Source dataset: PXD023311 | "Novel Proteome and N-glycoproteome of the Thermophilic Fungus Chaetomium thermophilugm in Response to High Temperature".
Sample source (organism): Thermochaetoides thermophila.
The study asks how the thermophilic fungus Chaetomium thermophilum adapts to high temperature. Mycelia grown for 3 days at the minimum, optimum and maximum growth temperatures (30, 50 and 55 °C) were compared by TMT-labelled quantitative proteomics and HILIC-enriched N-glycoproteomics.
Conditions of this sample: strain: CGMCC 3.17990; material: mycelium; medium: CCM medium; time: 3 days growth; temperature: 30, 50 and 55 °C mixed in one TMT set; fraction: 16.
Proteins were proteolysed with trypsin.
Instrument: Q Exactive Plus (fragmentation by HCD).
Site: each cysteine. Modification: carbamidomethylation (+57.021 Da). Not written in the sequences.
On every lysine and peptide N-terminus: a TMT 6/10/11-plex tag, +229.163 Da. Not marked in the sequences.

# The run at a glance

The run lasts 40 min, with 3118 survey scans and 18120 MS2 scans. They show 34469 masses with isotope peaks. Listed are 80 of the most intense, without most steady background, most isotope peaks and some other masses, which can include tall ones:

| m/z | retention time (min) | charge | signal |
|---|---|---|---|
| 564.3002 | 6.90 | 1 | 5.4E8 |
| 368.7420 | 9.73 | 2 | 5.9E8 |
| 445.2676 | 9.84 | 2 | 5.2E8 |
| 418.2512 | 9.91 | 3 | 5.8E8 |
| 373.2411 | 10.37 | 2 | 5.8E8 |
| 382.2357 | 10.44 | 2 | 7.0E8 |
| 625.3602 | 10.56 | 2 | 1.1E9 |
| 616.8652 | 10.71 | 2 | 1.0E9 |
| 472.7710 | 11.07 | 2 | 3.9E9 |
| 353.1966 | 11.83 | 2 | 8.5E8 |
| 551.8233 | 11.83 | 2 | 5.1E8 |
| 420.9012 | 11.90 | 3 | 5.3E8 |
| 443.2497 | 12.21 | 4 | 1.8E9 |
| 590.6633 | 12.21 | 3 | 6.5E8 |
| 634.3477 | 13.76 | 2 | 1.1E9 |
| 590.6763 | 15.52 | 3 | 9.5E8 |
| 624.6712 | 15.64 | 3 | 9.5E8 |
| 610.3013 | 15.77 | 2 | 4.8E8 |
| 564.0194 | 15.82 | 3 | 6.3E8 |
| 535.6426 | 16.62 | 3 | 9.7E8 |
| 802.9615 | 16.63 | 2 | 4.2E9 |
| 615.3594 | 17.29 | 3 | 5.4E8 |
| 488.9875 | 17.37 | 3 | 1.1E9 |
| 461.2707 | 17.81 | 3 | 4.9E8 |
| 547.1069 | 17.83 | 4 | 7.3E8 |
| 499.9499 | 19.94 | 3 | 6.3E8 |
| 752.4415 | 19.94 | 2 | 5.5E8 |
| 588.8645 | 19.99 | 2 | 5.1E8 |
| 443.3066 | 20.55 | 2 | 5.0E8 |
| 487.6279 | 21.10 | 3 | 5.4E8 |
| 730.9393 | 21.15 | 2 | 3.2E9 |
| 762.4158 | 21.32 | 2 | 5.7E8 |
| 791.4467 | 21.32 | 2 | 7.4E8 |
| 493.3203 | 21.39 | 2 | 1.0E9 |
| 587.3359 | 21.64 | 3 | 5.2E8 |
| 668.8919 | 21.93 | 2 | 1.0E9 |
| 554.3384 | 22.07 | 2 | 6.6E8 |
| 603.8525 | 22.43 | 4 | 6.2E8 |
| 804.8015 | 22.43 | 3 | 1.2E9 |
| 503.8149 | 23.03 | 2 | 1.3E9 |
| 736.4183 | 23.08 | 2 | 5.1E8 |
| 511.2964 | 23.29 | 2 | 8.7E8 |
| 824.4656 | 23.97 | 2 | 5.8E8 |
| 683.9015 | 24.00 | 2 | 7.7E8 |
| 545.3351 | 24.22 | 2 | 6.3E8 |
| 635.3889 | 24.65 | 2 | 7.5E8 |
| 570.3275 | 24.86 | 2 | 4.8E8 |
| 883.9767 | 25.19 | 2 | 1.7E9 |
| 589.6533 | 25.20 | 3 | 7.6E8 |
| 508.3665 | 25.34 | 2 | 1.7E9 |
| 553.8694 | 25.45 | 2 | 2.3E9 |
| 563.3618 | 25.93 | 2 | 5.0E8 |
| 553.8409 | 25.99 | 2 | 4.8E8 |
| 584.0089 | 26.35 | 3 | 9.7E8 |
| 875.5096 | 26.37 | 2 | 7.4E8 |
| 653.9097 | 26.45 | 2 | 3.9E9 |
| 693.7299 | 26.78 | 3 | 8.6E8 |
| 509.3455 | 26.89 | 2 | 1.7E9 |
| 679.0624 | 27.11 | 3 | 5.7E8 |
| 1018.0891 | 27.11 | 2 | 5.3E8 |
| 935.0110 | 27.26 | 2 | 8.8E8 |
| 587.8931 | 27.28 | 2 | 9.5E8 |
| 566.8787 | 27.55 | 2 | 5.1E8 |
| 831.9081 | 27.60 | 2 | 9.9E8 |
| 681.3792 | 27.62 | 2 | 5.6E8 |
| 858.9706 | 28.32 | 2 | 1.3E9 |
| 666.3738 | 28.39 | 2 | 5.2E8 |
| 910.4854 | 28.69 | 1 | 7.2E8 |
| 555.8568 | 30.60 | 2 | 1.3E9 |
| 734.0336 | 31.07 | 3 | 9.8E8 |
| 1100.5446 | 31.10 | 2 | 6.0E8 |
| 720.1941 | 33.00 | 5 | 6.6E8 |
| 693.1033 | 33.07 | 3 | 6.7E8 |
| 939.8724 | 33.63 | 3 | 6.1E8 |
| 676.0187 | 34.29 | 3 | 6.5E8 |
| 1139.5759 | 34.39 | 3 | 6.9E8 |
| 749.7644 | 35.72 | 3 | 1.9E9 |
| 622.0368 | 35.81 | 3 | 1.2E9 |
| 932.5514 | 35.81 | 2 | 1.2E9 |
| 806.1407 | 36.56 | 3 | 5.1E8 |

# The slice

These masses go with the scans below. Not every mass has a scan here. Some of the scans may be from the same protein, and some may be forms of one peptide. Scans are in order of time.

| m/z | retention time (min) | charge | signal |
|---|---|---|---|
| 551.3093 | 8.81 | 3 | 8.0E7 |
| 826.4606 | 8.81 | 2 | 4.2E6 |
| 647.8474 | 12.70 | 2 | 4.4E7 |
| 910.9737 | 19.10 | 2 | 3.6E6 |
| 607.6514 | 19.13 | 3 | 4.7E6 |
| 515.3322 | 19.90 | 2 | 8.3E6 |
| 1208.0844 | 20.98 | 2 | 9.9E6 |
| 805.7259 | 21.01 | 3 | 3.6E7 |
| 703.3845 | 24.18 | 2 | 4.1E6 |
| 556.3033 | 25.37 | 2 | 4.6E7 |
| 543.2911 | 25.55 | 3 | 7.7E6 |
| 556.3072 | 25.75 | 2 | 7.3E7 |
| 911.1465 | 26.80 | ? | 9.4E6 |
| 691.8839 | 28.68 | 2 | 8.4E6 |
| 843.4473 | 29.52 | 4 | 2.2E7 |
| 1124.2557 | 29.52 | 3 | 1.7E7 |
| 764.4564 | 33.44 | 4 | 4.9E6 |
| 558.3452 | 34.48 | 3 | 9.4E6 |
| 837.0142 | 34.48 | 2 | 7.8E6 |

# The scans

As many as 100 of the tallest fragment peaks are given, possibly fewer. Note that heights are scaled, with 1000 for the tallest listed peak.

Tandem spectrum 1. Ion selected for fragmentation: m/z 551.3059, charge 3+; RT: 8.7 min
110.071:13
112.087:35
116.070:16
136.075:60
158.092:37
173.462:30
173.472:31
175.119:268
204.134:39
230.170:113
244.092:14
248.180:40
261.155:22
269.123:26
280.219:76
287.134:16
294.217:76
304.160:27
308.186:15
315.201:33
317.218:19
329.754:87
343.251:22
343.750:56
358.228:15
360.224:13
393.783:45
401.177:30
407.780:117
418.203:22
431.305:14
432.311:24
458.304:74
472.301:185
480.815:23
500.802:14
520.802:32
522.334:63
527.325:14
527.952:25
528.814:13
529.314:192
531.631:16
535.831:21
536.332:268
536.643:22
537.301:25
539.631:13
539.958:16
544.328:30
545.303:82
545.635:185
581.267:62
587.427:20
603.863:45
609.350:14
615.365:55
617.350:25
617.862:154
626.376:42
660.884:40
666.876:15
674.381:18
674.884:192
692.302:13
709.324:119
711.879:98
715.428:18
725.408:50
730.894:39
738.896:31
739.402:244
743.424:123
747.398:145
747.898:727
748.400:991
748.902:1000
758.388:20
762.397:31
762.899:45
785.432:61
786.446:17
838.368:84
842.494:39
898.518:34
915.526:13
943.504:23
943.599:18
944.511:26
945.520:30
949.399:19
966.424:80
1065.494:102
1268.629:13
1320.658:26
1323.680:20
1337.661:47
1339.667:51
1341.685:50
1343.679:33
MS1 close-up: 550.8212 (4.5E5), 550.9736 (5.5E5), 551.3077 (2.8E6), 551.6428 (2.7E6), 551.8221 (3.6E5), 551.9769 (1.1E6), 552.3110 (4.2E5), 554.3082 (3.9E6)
Match: KVQEQYNER [0.90]
Protein: homogentisate 1,2-dioxygenase (CTHT_0044520, G0S946, Chaetomium thermophilum)
Labelled peaks:
- 536.332: b5++
- 175.119: y1
- 739.402: b8++
- 674.884: b7++
- 545.635: precursor-NH3+++
- 472.301: b4++
- 617.862: b6++
- 709.324: y5
- 407.780: b3++
- 230.170: tag ion
- 1065.494: y8
- 838.368: y6
- 545.303: precursor-H2O+++
- 966.424: y7
- 294.217: b1++
- 581.267: y4
- 136.075: imm(Y)
- 343.750: b2++
- 730.894: b8-NH3++
- 158.092: y1-NH3
- 112.087: imm(R-NH3)
- 401.177: y3-NH3
- 304.160: y2
- 418.203: y3
- 587.427: b1
- 949.399: y7-NH3
- 943.599: b4
- 287.134: y2-NH3
- 609.350: b6-NH3++
- 527.325: b5-H2O++
- 692.302: y5-NH3

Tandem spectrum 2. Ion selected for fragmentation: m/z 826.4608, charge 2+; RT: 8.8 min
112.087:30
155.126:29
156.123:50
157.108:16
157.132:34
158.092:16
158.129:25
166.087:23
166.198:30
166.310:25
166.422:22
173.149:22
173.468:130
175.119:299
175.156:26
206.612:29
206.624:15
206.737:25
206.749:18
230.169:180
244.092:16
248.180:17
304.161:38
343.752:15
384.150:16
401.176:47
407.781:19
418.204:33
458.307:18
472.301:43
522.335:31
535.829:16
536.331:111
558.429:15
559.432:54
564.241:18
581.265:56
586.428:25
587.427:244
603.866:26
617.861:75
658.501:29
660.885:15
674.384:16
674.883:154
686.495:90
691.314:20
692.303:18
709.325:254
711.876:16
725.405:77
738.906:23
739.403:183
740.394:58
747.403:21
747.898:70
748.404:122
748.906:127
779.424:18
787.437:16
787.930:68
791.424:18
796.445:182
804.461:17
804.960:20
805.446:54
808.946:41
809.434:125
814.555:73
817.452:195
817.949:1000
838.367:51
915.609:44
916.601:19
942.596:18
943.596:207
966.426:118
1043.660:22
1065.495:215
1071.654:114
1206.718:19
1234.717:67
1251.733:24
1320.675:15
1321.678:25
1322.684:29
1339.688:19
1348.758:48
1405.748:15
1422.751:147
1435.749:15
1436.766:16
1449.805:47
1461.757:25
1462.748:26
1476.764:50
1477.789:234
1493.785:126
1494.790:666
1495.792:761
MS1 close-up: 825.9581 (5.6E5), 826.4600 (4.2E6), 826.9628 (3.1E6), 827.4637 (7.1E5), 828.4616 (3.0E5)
The same neutral mass as scan 1, at another charge and at about the same time. Recurring here: that scan's y1, y2, y3, y4, y5, y6, y7 and y8.
Match: KVQEQYNER [0.99]
Protein: homogentisate 1,2-dioxygenase (CTHT_0044520, G0S946, Chaetomium thermophilum)
Labelled peaks:
- 817.949: precursor-NH3++
- 175.119: y1
- 709.325: y5
- 587.427: b1
- 1477.789: b8
- 1065.495: y8
- 943.596: b4
- 817.452: precursor-H2O++
- 739.403: b8++
- 230.169: tag ion
- 674.883: b7++
- 966.426: y7
- 1071.654: b5
- 536.331: b5++
- 686.495: b2
- 617.861: b6++
- 814.555: b3
- 1234.717: b6
- 581.265: y4
- 559.432: a1
- 838.367: y6
- 1348.758: b7
- 401.176: y3-NH3
- 1449.805: a8
- 472.301: b4++
- 304.161: y2
- 418.204: y3
- 112.087: imm(R-NH3)
- 658.501: a2
- 1043.660: a5
- 691.314: y5-H2O
- 1206.718: a6
- 692.303: y5-NH3
- 564.241: y4-NH3
- 158.092: y1-NH3
- 157.108: y1-H2O
- 244.092: int. NE

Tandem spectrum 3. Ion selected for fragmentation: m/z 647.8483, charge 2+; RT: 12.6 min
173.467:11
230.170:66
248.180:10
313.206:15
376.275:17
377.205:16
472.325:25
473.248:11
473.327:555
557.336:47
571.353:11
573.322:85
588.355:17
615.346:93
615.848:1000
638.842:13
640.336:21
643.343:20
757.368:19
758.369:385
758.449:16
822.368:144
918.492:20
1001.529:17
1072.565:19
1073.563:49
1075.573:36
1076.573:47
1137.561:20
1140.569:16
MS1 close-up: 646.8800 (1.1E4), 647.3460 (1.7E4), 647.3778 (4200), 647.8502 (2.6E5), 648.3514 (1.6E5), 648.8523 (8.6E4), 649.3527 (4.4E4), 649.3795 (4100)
Match: M[Oxidation]CGIDPK [0.99]
Protein: Protein transport protein SEC23 (CTHT_0066370, G0SGH7, Chaetomium thermophilum)
Labelled peaks:
- 615.848: precursor-CH4SO++
- 473.327: y2
- 758.369: b5-CH4SO
- 822.368: b5
- 230.170: tag ion
- 918.492: y6
- 643.343: b4-CH4SO
- 376.275: y1
- 588.355: y3
- 377.205: b1
- 638.842: precursor-H2O++

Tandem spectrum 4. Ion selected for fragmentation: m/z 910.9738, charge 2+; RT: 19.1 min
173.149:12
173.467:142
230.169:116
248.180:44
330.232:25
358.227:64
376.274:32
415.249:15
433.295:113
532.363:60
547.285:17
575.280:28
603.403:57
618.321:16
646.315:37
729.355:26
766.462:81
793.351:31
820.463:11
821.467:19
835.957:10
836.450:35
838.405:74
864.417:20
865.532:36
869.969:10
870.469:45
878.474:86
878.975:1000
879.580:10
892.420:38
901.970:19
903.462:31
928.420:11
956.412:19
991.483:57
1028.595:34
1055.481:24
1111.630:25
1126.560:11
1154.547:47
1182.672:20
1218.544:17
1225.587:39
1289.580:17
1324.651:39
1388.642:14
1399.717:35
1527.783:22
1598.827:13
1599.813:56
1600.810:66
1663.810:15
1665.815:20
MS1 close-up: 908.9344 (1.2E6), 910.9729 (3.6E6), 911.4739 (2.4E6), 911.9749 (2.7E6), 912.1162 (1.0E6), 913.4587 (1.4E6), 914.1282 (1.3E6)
Match: QGCAM[Oxidation]YVYAVGK [0.99]
Protein: homogentisate 1,2-dioxygenase (CTHT_0044520, G0S946, Chaetomium thermophilum)
Labelled peaks:
- 878.975: precursor-CH4SO++
- 230.169: tag ion
- 433.295: y2
- 766.462: y5
- 358.227: b1
- 532.363: y3
- 991.483: b7-CH4SO
- 603.403: y4
- 1154.547: b8-CH4SO
- 1225.587: b9-CH4SO
- 1324.651: b10-CH4SO
- 892.420: b6-CH4SO
- 646.315: b4
- 865.532: y6
- 1399.717: y11-CH4SO
- 1028.595: y7
- 376.274: y1
- 793.351: b5
- 575.280: b3
- 729.355: b5-CH4SO
- 330.232: a1
- 1111.630: y8-CH4SO
- 1055.481: b7
- 1182.672: y9-CH4SO
- 956.412: b6
- 901.970: precursor-H2O++
- 1289.580: b9
- 547.285: a3
- 1218.544: b8
- 618.321: a4
- 415.249: b2
- 1388.642: b10
- 928.420: a6

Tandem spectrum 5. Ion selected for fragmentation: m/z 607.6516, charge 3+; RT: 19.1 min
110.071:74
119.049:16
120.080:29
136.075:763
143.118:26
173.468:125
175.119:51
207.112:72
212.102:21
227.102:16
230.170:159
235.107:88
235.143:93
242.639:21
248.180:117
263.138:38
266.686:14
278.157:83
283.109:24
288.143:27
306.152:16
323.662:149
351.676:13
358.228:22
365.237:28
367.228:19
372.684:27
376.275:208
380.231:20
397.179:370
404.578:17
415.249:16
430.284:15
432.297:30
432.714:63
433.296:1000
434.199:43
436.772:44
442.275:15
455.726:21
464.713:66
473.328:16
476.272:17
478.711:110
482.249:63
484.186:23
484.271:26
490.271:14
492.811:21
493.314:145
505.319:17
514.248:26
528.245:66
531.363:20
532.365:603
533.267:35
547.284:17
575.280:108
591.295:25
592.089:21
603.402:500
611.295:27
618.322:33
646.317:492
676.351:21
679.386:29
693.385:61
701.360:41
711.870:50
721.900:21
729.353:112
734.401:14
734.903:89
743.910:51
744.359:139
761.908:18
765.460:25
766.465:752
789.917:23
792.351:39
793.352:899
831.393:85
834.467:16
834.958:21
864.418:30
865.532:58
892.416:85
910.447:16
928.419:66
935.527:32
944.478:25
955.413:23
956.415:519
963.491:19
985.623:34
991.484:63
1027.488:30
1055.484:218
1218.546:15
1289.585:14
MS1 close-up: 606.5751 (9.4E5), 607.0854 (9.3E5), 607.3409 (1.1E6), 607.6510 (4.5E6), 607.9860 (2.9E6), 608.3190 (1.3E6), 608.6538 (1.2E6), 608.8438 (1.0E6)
Same neutral mass as scan 4, at another charge and at about the same time. The peaks in common include scan 4's b8, b9, y1, y2, y3, y4, y5 and y6.
Match: QGCAM[Oxidation]YVYAVGK [0.99]
Protein: homogentisate 1,2-dioxygenase (CTHT_0044520, G0S946, Chaetomium thermophilum)
Labelled peaks:
- 433.296: y2
- 793.352: b5
- 136.075: imm(Y)
- 766.465: y5
- 532.365: y3
- 956.415: b6
- 603.402: y4
- 646.317: b4
- 1055.484: b7
- 376.275: y1
- 230.170: tag ion
- 729.353: b5-CH4SO
- 575.280: b3
- 235.143: int. YV-CO
- 235.107: int. YA
- 892.416: b6-CH4SO
- 207.112: int. YA-CO
- 928.419: a6
- 991.484: b7-CH4SO
- 865.532: y6
- 263.138: int. YV
- 618.322: a4
- 1027.488: a7
- 358.228: b1
- 547.284: a3
- 415.249: b2
- 1218.546: b8
- 1289.585: b9
- 266.686: y3++

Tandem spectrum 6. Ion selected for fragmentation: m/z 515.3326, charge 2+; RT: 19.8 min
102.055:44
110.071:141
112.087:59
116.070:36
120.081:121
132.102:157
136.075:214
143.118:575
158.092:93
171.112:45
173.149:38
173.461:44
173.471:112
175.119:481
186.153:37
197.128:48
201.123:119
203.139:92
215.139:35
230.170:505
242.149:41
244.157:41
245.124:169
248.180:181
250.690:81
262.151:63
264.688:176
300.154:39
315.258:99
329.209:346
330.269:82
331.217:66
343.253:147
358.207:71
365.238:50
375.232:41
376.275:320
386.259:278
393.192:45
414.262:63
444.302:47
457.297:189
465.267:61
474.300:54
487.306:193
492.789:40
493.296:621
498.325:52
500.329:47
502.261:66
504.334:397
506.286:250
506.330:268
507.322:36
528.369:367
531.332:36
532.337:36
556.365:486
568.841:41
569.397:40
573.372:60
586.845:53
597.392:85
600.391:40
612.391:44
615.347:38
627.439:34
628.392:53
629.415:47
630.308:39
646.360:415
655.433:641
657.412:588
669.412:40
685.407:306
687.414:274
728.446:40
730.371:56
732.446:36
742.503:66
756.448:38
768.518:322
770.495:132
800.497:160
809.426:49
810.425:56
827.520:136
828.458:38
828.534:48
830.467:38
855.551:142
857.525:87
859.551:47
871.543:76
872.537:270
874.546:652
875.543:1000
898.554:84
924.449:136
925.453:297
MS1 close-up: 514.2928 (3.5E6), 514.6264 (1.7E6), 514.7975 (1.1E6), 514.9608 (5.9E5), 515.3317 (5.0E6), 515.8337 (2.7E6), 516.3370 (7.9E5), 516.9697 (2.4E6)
Match: LNVVISR [0.99]
Protein: Dihydrofolate reductase (CTHT_0025130, G0S5Q8, Chaetomium thermophilum)
Labelled peaks:
- 655.433: b4
- 230.170: tag ion
- 556.365: b3
- 175.119: y1
- 528.369: a3
- 768.518: b5
- 687.414: y6
- 506.330: precursor-H2O++
- 457.297: b2
- 245.124: y2-NH3
- 343.253: b1
- 855.551: b6
- 315.258: a1
- 158.092: y1-NH3
- 358.207: y3-NH3
- 262.151: y2
- 573.372: y5
- 112.087: imm(R-NH3)
- 474.300: y4
- 375.232: y3
- 627.439: a4

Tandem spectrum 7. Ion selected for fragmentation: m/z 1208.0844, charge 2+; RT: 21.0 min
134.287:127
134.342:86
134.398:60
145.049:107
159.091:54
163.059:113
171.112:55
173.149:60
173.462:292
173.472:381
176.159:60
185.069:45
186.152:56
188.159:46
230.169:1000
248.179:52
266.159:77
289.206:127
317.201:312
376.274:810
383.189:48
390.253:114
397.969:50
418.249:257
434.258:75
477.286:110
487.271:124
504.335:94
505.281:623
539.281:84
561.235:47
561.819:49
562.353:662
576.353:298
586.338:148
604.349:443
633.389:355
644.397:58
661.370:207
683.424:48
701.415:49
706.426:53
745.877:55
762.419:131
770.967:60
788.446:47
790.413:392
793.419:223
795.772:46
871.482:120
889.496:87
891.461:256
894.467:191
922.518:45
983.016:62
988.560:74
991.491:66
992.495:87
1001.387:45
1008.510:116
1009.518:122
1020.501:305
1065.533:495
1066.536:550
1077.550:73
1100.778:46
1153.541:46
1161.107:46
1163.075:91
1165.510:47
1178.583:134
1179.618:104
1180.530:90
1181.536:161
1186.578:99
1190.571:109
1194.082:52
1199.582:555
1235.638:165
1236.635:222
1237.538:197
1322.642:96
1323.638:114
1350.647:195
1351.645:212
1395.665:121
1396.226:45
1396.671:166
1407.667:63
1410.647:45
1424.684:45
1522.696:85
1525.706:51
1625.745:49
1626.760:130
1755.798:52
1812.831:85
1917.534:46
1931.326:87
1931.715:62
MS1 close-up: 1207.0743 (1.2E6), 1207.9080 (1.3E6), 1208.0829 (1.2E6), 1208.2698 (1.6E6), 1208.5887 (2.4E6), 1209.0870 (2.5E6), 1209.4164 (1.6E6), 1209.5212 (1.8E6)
Match: STSVGETECGIGNTCAWK [0.99]
Protein: Protein transport protein SEC23 (CTHT_0066370, G0SGH7, Chaetomium thermophilum)
Labelled peaks:
- 230.169: tag ion
- 376.274: y1
- 562.353: y2
- 505.281: b3
- 1066.536: y7 M+1
- 1065.533: y7
- 604.349: b4
- 790.413: b6
- 633.389: y3
- 317.201: b1
- 1020.501: b8
- 576.353: a4
- 418.249: b2
- 891.461: b7
- 793.419: y4
- 1236.635: y9 M+1
- 1351.645: b11 M+1
- 661.370: b5
- 1350.647: b11
- 894.467: y5
- 1396.671: y10 M+1
- 1235.638: y9
- 586.338: b4-H2O
- 762.419: a6
- 289.206: a1
- 487.271: b3-H2O
- 1009.518: y6 M+1
- 1395.665: y10
- 1008.510: y6
- 390.253: a2
- 1323.638: a11 M+1
- 477.286: a3
- 1322.642: a11
- 1180.530: b9
- 991.491: y6-NH3
- 1407.667: b12
- 171.112: int. GI
- 159.091: imm(W)
- 1625.745: y12

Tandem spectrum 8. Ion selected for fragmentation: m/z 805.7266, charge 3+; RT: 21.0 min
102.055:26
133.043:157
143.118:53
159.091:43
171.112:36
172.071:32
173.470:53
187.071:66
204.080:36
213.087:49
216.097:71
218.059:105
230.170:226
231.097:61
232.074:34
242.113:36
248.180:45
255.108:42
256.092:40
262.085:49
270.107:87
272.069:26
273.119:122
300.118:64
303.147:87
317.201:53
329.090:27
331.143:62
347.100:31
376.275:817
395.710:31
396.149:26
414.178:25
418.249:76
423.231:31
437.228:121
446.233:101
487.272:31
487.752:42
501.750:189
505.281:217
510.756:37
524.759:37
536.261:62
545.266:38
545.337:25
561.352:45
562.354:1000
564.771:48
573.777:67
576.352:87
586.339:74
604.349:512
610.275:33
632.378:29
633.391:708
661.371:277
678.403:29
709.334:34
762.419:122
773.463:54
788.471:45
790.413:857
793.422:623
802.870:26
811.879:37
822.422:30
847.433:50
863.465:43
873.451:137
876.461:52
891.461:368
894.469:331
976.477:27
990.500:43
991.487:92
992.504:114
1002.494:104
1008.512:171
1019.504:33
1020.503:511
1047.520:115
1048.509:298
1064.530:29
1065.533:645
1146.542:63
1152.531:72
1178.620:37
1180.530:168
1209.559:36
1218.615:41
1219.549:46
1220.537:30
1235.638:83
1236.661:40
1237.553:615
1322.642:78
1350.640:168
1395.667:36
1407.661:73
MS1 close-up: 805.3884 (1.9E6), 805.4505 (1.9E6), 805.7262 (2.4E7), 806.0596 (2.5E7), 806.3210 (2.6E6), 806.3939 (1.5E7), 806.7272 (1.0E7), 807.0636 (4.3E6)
The same neutral mass as scan 7, in a different charge state and at about the same time. Shared peaks include that scan's y2, y3, y4, y5, y6, y7, y9 and y10.
Match: STSVGETECGIGNTCAWK [0.99]
Protein: Protein transport protein SEC23 (CTHT_0066370, G0SGH7, Chaetomium thermophilum)
Labelled peaks:
- 562.354: y2
- 790.413: b6
- 376.275: y1
- 633.391: y3
- 1065.533: y7
- 793.422: y4
- 1237.553: b10
- 604.349: b4
- 1020.503: b8
- 891.461: b7
- 894.469: y5
- 1048.509: y7-NH3
- 661.371: b5
- 230.170: tag ion
- 505.281: b3
- 1008.512: y6
- 1350.640: b11
- 1180.530: b9
- 133.043: imm(C(cam))
- 873.451: b7-H2O
- 273.119: int. GNT
- 762.419: a6
- 1047.520: y7-H2O
- 992.504: a8
- 218.059: int. CG
- 1002.494: b8-H2O
- 991.487: y6-NH3
- 576.352: a4
- 1235.638: y9
- 1322.642: a11
- 418.249: b2
- 586.339: b4-H2O
- 1407.661: b12
- 1152.531: a9
- 216.097: int. NT
- 187.071: int. GE
- 331.143: int. CGI
- 231.097: int. ET
- 143.118: int. GI-CO
- 317.201: b1
- 876.461: y5-H2O
- 262.085: int. TC
- 213.087: int. ET-H2O
- 1219.549: b10-H2O
- 159.091: imm(W)
- 990.500: y6-H2O
- 863.465: a7
- 255.108: int. GNT-H2O
- 1218.615: y9-NH3
- 1178.620: y8
- 524.759: y7-NH3++
- 204.080: int. CA-CO
- 1395.667: y10
- 171.112: int. GI
- 1209.559: a10
- 232.074: int. CA
- 172.071: int. GN
- 487.272: b3-H2O
- 347.100: int. ECG
- 329.090: int. ECG-H2O
- 102.055: imm(E)

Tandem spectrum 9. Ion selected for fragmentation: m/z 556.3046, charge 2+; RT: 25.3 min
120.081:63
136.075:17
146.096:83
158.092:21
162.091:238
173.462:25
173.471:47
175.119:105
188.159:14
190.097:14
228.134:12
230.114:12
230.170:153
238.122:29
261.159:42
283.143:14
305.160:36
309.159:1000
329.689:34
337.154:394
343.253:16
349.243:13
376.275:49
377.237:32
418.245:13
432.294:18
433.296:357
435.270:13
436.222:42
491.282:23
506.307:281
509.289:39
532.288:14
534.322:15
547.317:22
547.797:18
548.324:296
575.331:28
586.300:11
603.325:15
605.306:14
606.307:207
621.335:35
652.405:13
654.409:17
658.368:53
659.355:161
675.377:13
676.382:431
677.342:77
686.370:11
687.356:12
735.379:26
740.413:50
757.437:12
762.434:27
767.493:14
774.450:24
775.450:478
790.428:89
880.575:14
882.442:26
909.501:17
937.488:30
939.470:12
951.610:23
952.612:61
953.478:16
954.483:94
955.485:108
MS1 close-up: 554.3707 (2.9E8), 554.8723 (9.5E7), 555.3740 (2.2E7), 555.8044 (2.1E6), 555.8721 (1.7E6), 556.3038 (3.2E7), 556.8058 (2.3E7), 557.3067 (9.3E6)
Match: FNN[Deamidated]ALFR [0.99]
Protein: homogentisate 1,2-dioxygenase (CTHT_0044520, G0S946, Chaetomium thermophilum)
Labelled peaks:
- 506.307: y4
- 606.307: b3
- 230.170: tag ion
- 175.119: y1
- 790.428: b5
- 677.342: b4
- 120.081: imm(F)
- 305.160: y2-NH3
- 621.335: y5
- 377.237: b1
- 937.488: b6
- 762.434: a5
- 735.379: y6
- 491.282: b2
- 158.092: y1-NH3
- 547.797: precursor-NH3++
- 909.501: a6
- 435.270: y3
- 418.245: y3-NH3
- 349.243: a1

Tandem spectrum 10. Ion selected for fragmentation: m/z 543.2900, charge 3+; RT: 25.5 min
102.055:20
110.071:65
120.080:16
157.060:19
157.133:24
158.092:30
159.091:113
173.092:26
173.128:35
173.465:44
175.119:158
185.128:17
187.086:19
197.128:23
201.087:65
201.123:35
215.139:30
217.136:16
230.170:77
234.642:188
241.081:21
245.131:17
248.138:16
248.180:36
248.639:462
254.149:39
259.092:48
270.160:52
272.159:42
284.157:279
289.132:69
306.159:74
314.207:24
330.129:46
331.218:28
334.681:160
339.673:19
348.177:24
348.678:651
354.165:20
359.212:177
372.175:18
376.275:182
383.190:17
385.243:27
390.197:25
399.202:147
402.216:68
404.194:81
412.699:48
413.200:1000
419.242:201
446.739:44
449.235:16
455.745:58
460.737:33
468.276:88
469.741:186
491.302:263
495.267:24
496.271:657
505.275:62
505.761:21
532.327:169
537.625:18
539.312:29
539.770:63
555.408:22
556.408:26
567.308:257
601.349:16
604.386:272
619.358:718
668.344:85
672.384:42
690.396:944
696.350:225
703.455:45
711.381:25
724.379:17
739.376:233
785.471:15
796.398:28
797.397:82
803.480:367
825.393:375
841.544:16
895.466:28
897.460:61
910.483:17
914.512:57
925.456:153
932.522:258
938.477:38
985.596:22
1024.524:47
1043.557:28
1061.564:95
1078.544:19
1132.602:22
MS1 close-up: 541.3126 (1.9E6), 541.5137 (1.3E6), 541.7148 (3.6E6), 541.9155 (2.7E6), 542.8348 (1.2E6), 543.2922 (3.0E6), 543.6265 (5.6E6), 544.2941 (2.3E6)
Match: EHAEELASILMR [0.90]
Protein: aldehyde dehydrogenase (NAD(+)) (CTHT_0001500, G0RZ29, Chaetomium thermophilum)
Labelled peaks:
- 413.200: b5++
- 690.396: y6
- 619.358: y5
- 496.271: b2
- 348.678: b4++
- 248.639: b2++
- 825.393: b5
- 803.480: y7
- 284.157: b3++
- 932.522: y8
- 567.308: b3
- 696.350: b4
- 419.242: y3
- 469.741: b6++
- 359.212: b1
- 532.327: y4
- 175.119: y1
- 1061.564: y9
- 468.276: a2
- 797.397: a5
- 404.194: b5-H2O++
- 230.170: tag ion
- 306.159: y2
- 289.132: y2-NH3
- 402.216: y3-NH3
- 110.071: imm(H)
- 201.087: int. AE
- 539.770: b8-H2O++
- 914.512: y8-H2O
- 259.092: int. EE
- 330.129: int. AEE
- 272.159: int. LAS
- 672.384: y6-H2O
- 254.149: int. LAS-H2O
- 938.477: b6
- 173.128: int. SI-CO
- 201.123: int. SI
- 460.737: b6-H2O++
- 158.092: y1-NH3
- 539.312: a3
- 331.218: a1
- 1043.557: y9-H2O
- 385.243: int. LASI
- 173.092: int. AE-CO
- 157.133: int. LA-CO
- 314.207: int. SIL
- 1132.602: y10
- 241.081: int. EE-H2O
- 102.055: imm(E)
- 354.165: int. EEL-H2O
- 1078.544: b8-H2O
- 339.673: b4-H2O++
- 372.175: int. EEL
- 245.131: int. LM
- 910.483: a6
- 185.128: int. LA
- 217.136: int. LM-CO
- 601.349: y5-H2O
- 785.471: y7-H2O

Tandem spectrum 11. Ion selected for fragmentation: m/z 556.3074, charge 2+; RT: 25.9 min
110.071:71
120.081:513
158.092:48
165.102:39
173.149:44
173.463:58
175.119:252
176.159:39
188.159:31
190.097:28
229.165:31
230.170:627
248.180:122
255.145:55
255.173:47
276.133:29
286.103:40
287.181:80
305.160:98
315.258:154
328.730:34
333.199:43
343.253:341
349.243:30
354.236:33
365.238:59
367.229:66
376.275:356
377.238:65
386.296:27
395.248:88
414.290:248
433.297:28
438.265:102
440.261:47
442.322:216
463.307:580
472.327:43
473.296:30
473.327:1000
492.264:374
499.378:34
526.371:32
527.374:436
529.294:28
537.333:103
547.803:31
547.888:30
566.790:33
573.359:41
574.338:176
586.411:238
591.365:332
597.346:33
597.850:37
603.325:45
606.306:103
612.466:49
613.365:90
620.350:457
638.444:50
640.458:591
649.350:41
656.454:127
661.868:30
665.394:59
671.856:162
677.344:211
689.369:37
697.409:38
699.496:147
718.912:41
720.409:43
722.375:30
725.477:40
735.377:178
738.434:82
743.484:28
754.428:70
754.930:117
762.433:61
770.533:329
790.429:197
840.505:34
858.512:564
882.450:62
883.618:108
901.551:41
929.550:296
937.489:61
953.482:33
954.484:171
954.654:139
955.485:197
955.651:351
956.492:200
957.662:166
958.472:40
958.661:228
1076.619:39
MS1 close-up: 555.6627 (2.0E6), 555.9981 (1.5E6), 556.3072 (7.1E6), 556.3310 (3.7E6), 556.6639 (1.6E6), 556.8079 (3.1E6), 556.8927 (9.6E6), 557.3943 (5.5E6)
Same precursor as scan 9. A modification may sit on another residue here, which would move the fragments between the two sites. The peaks in common include that scan's b1, b3, b4, b5, b6, y1 and y6.
Match: FN[Deamidated]NALFR [0.99]
Protein: homogentisate 1,2-dioxygenase (CTHT_0044520, G0S946, Chaetomium thermophilum)
Labelled peaks:
- 230.170: tag ion
- 120.081: imm(F)
- 620.350: y5
- 492.264: b2
- 175.119: y1
- 677.344: b4
- 790.429: b5
- 735.377: y6
- 606.306: b3
- 305.160: y2-NH3
- 377.238: b1
- 937.489: b6
- 762.433: a5
- 158.092: y1-NH3
- 603.325: y5-NH3
- 649.350: a4
- 349.243: a1

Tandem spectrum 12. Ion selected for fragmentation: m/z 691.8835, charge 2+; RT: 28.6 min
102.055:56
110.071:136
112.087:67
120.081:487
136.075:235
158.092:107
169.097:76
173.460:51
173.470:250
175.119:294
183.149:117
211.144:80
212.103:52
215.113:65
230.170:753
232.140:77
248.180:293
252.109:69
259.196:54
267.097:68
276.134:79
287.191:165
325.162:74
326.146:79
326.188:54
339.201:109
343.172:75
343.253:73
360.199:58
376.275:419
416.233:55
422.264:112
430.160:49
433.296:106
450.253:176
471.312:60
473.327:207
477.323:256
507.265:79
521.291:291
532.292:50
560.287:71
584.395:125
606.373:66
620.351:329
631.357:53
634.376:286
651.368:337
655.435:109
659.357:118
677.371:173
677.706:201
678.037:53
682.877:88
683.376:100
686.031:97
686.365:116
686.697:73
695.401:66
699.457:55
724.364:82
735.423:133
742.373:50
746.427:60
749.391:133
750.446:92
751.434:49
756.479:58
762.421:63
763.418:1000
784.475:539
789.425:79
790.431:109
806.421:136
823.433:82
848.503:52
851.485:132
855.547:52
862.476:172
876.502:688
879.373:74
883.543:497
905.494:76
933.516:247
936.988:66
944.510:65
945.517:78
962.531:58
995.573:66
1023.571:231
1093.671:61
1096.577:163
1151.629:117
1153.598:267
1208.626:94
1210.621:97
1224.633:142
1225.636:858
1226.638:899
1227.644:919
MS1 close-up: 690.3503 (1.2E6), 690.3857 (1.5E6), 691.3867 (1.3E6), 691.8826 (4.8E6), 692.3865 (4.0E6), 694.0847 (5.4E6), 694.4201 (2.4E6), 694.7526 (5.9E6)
Match: GYALELFQGR [0.99]
Protein: homogentisate 1,2-dioxygenase (CTHT_0044520, G0S946, Chaetomium thermophilum)
Labelled peaks:
- 763.418: b5
- 230.170: tag ion
- 876.502: b6
- 120.081: imm(F)
- 620.351: y5
- 175.119: y1
- 521.291: b3
- 634.376: b4
- 933.516: y8
- 136.075: imm(Y)
- 1023.571: b7
- 450.253: b2
- 862.476: y7
- 287.191: b1
- 1096.577: y9
- 735.423: a5
- 749.391: y6
- 1151.629: b8
- 422.264: a2
- 158.092: y1-NH3
- 683.376: precursor-NH3++
- 682.877: precursor-H2O++
- 507.265: y4
- 232.140: y2
- 343.172: y3-NH3
- 112.087: imm(R-NH3)
- 995.573: a7
- 215.113: y2-NH3
- 360.199: y3
- 102.055: imm(E)
- 259.196: a1
- 848.503: a6

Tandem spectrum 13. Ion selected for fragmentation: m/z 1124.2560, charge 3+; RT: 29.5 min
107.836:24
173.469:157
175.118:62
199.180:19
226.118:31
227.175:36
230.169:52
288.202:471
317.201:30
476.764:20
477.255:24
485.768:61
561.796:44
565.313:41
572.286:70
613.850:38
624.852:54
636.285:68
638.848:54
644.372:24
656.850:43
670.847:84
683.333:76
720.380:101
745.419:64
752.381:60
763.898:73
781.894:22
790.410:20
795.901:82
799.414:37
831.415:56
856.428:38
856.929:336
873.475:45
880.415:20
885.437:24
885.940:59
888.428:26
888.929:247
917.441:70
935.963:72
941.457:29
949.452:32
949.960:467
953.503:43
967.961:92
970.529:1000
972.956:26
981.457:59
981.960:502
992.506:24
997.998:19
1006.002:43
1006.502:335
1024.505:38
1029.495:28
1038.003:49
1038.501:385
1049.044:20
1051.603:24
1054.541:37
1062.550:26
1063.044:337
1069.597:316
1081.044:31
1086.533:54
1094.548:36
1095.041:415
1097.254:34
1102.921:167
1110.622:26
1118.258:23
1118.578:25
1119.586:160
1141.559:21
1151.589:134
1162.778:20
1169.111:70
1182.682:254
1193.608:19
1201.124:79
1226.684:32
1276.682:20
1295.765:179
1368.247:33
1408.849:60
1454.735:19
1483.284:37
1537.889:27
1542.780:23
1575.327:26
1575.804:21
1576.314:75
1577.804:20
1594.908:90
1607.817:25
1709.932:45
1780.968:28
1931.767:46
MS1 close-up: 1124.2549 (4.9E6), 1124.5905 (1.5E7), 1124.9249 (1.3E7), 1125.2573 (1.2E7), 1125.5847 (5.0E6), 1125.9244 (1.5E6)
Match: SM[Oxidation]GDKEAFYSADGEILIVPQTGALDIR [0.99]
Protein: homogentisate 1,2-dioxygenase (CTHT_0044520, G0S946, Chaetomium thermophilum)
Labelled peaks:
- 970.529: y9
- 981.960: b14++
- 288.202: y2
- 1095.041: b16++
- 1038.501: b15++
- 1069.597: y10
- 1182.682: y11
- 888.929: b12++
- 1295.765: y12
- 1102.921: precursor-CH4SO+++
- 1151.589: b17++
- 1594.908: y15
- 670.847: b8++
- 795.901: b10++
- 1201.124: b18++
- 917.441: b13++
- 572.286: b4-CH4SO
- 636.285: b4
- 745.419: y7
- 175.118: y1
- 485.768: y9++
- 1408.849: y13
- 752.381: b9++
- 831.415: b11++
- 1086.533: b16-NH3++
- 230.169: tag ion
- 873.475: y8
- 1709.932: y16
- 561.796: b6++
- 953.503: y9-NH3
- 227.175: int. IL
- 1368.247: y23++
- 226.118: int. PQ
- 317.201: b1
- 1780.968: y17
- 1029.495: b15-H2O++
- 1537.889: y14
- 972.956: b14-H2O++
- 1118.578: precursor-NH3+++
- 477.255: y9-NH3++
- 644.372: y6
- 1118.258: precursor-H2O+++
- 476.764: y9-H2O++
- 880.415: b12-NH3++
- 199.180: int. IL-CO

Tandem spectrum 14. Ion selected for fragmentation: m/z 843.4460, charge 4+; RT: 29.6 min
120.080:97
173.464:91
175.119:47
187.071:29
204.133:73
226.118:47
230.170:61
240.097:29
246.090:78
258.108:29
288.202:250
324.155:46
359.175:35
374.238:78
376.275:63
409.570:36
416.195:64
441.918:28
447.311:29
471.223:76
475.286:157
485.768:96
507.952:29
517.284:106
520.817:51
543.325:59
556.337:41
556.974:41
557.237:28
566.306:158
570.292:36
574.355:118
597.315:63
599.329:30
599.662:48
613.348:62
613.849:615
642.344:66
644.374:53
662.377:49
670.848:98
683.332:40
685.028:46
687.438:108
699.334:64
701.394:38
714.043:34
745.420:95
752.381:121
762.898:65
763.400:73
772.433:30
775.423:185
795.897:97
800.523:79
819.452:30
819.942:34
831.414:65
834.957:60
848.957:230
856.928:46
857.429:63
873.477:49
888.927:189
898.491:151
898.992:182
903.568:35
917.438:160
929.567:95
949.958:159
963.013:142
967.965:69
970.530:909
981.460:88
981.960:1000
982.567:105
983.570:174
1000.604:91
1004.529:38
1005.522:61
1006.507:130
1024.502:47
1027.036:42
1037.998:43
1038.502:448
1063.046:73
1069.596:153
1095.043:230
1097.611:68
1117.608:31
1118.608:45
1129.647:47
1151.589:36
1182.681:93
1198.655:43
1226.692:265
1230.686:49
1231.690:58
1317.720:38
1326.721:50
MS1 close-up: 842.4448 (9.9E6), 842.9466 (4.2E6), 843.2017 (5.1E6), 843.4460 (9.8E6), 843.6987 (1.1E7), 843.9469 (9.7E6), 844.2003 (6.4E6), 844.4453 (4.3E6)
Same neutral mass as scan 13, in a different charge state and at about the same time. The peaks in common include scan 13's y2, y6, y7, y8, y9, y9++, y10 and y11.
Match: SM[Oxidation]GDKEAFYSADGEILIVPQTGALDIR [0.99]
Protein: homogentisate 1,2-dioxygenase (CTHT_0044520, G0S946, Chaetomium thermophilum)
Labelled peaks:
- 981.960: b14++
- 970.530: y9
- 1038.502: b15++
- 288.202: y2
- 1095.043: b16++
- 888.927: b12++
- 917.438: b13++
- 1069.596: y10
- 752.381: b9++
- 670.848: b8++
- 120.080: imm(F)
- 795.897: b10++
- 485.768: y9++
- 745.420: y7
- 1182.681: y11
- 831.414: b11++
- 597.315: b7++
- 230.170: tag ion
- 644.374: y6
- 873.477: y8
- 175.119: y1
- 226.118: int. PQ
- 1151.589: b17++
- 187.071: int. AD

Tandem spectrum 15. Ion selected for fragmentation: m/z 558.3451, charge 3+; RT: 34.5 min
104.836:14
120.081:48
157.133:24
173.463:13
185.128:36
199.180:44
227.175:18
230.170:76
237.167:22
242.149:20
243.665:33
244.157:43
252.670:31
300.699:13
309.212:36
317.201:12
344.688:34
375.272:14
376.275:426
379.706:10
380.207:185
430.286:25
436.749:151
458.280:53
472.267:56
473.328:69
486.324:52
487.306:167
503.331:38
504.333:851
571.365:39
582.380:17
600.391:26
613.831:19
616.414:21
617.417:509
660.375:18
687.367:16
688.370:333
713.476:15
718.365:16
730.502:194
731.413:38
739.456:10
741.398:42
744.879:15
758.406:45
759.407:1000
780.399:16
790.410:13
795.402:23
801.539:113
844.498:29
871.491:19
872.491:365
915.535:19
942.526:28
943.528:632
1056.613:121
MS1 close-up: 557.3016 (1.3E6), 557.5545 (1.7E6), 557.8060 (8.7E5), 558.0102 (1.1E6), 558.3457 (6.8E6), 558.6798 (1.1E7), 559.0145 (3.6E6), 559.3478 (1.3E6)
Match: SLEEALALLQK [0.99]
Protein: Dihydrofolate reductase (CTHT_0025130, G0S5Q8, Chaetomium thermophilum)
Labelled peaks:
- 759.407: b5
- 504.333: y2
- 943.528: b7
- 617.417: y3
- 376.275: y1
- 872.491: b6
- 688.370: b4
- 730.502: y4
- 487.306: y2-NH3
- 1056.613: b8
- 801.539: y5
- 230.170: tag ion
- 486.324: y2-H2O
- 199.180: int. LL-CO
- 244.157: y2-NH3++
- 741.398: b5-H2O
- 731.413: a5
- 309.212: y3++
- 185.128: int. AL
- 252.670: y2++
- 844.498: a6
- 600.391: y3-NH3
- 430.286: b2
- 157.133: int. AL-CO
- 242.149: int. LQ
- 915.535: a7
- 227.175: int. LL
- 660.375: a4
- 713.476: y4-NH3
- 300.699: y3-NH3++
- 317.201: b1

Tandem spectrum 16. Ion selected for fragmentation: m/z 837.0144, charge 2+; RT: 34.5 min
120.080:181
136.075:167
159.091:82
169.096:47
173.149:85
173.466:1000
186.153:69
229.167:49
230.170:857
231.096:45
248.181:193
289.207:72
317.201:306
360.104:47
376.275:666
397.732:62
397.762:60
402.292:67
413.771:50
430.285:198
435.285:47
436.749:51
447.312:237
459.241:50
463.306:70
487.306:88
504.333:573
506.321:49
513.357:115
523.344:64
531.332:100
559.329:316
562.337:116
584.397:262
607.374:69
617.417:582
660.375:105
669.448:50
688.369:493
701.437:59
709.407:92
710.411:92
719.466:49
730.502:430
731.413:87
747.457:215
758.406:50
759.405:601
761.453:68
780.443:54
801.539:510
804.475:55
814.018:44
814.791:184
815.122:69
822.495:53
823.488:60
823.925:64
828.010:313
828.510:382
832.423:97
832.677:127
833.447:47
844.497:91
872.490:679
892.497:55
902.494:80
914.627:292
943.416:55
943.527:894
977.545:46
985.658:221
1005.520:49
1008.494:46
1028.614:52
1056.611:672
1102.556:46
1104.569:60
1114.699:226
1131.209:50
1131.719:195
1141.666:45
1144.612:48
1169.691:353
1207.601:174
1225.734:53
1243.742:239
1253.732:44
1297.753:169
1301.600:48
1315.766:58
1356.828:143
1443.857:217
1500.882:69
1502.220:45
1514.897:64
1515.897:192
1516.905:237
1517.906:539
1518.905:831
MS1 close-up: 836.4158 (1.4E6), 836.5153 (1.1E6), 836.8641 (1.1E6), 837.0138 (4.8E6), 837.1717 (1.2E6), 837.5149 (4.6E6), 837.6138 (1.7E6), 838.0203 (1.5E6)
Same neutral mass as scan 15, at another charge and at about the same time. Recurring here: scan 15's b6, b7, b8, y1, y2, y3, y4 and y5.
Match: SLEEALALLQK [0.99]
Protein: Dihydrofolate reductase (CTHT_0025130, G0S5Q8, Chaetomium thermophilum)
Labelled peaks:
- 943.527: b7
- 230.170: tag ion
- 872.490: b6
- 1056.611: b8
- 376.275: y1
- 759.405: b5
- 617.417: y3
- 504.333: y2
- 801.539: y5
- 688.369: b4
- 730.502: y4
- 828.510: precursor-H2O++ M+1
- 1169.691: b9
- 559.329: b3
- 828.010: precursor-H2O++
- 317.201: b1
- 914.627: y6
- 1243.742: y9
- 1114.699: y8
- 985.658: y7
- 430.285: b2
- 1297.753: b10
- 1356.828: y10
- 660.375: a4
- 531.332: a3
- 844.497: a6
- 487.306: y2-NH3
- 731.413: a5
- 289.207: a1
- 402.292: a2
- 1225.734: y9-H2O
- 1028.614: a8

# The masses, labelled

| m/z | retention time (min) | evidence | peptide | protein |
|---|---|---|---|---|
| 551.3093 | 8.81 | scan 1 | KVQEQYNER | homogentisate 1,2-dioxygenase (G0S946) |
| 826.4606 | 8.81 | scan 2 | KVQEQYNER | homogentisate 1,2-dioxygenase (G0S946) |
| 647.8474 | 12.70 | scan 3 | M[Oxidation]CGIDPK | Protein transport protein SEC23 (G0SGH7) |
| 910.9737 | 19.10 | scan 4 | QGCAM[Oxidation]YVYAVGK | homogentisate 1,2-dioxygenase (G0S946) |
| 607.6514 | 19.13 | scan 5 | QGCAM[Oxidation]YVYAVGK | homogentisate 1,2-dioxygenase (G0S946) |
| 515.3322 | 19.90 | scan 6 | LNVVISR | Dihydrofolate reductase (G0S5Q8) |
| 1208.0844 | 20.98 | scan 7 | STSVGETECGIGNTCAWK | Protein transport protein SEC23 (G0SGH7) |
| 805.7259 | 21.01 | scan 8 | STSVGETECGIGNTCAWK | Protein transport protein SEC23 (G0SGH7) |
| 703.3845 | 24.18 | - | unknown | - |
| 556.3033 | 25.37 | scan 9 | FNN[Deamidated]ALFR | homogentisate 1,2-dioxygenase (G0S946) |
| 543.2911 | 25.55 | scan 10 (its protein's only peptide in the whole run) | EHAEELASILMR | aldehyde dehydrogenase (NAD(+)) (G0RZ29) (rests on one peptide) |
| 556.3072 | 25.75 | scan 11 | FN[Deamidated]NALFR | homogentisate 1,2-dioxygenase (G0S946) |
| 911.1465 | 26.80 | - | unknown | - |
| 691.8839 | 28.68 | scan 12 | GYALELFQGR | homogentisate 1,2-dioxygenase (G0S946) |
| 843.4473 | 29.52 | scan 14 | SM[Oxidation]GDKEAFYSADGEILIVPQTGALDIR | homogentisate 1,2-dioxygenase (G0S946) |
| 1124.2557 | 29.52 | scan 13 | SM[Oxidation]GDKEAFYSADGEILIVPQTGALDIR | homogentisate 1,2-dioxygenase (G0S946) |
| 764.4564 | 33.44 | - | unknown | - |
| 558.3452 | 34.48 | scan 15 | SLEEALALLQK | Dihydrofolate reductase (G0S5Q8) |
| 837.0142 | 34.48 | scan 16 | SLEEALALLQK | Dihydrofolate reductase (G0S5Q8) |

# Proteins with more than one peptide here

- Scans 1, 2, 4, 5, 9, 11, 12, 13 and 14: 5 peptides of homogentisate 1,2-dioxygenase (CTHT_0044520, G0S946, Chaetomium thermophilum). These scans cover residues 139-177, 212-221, 269-275 and 441-449 of its 471 residues.
- Scans 3, 7 and 8: 2 peptides of Protein transport protein SEC23 (CTHT_0066370, G0SGH7, Chaetomium thermophilum). These scans cover residues 433-457 of its 773 residues.
- Scans 6, 15 and 16: 2 peptides of Dihydrofolate reductase (CTHT_0025130, G0S5Q8, Chaetomium thermophilum). These scans cover residues 87-93 and 118-128 of its 234 residues.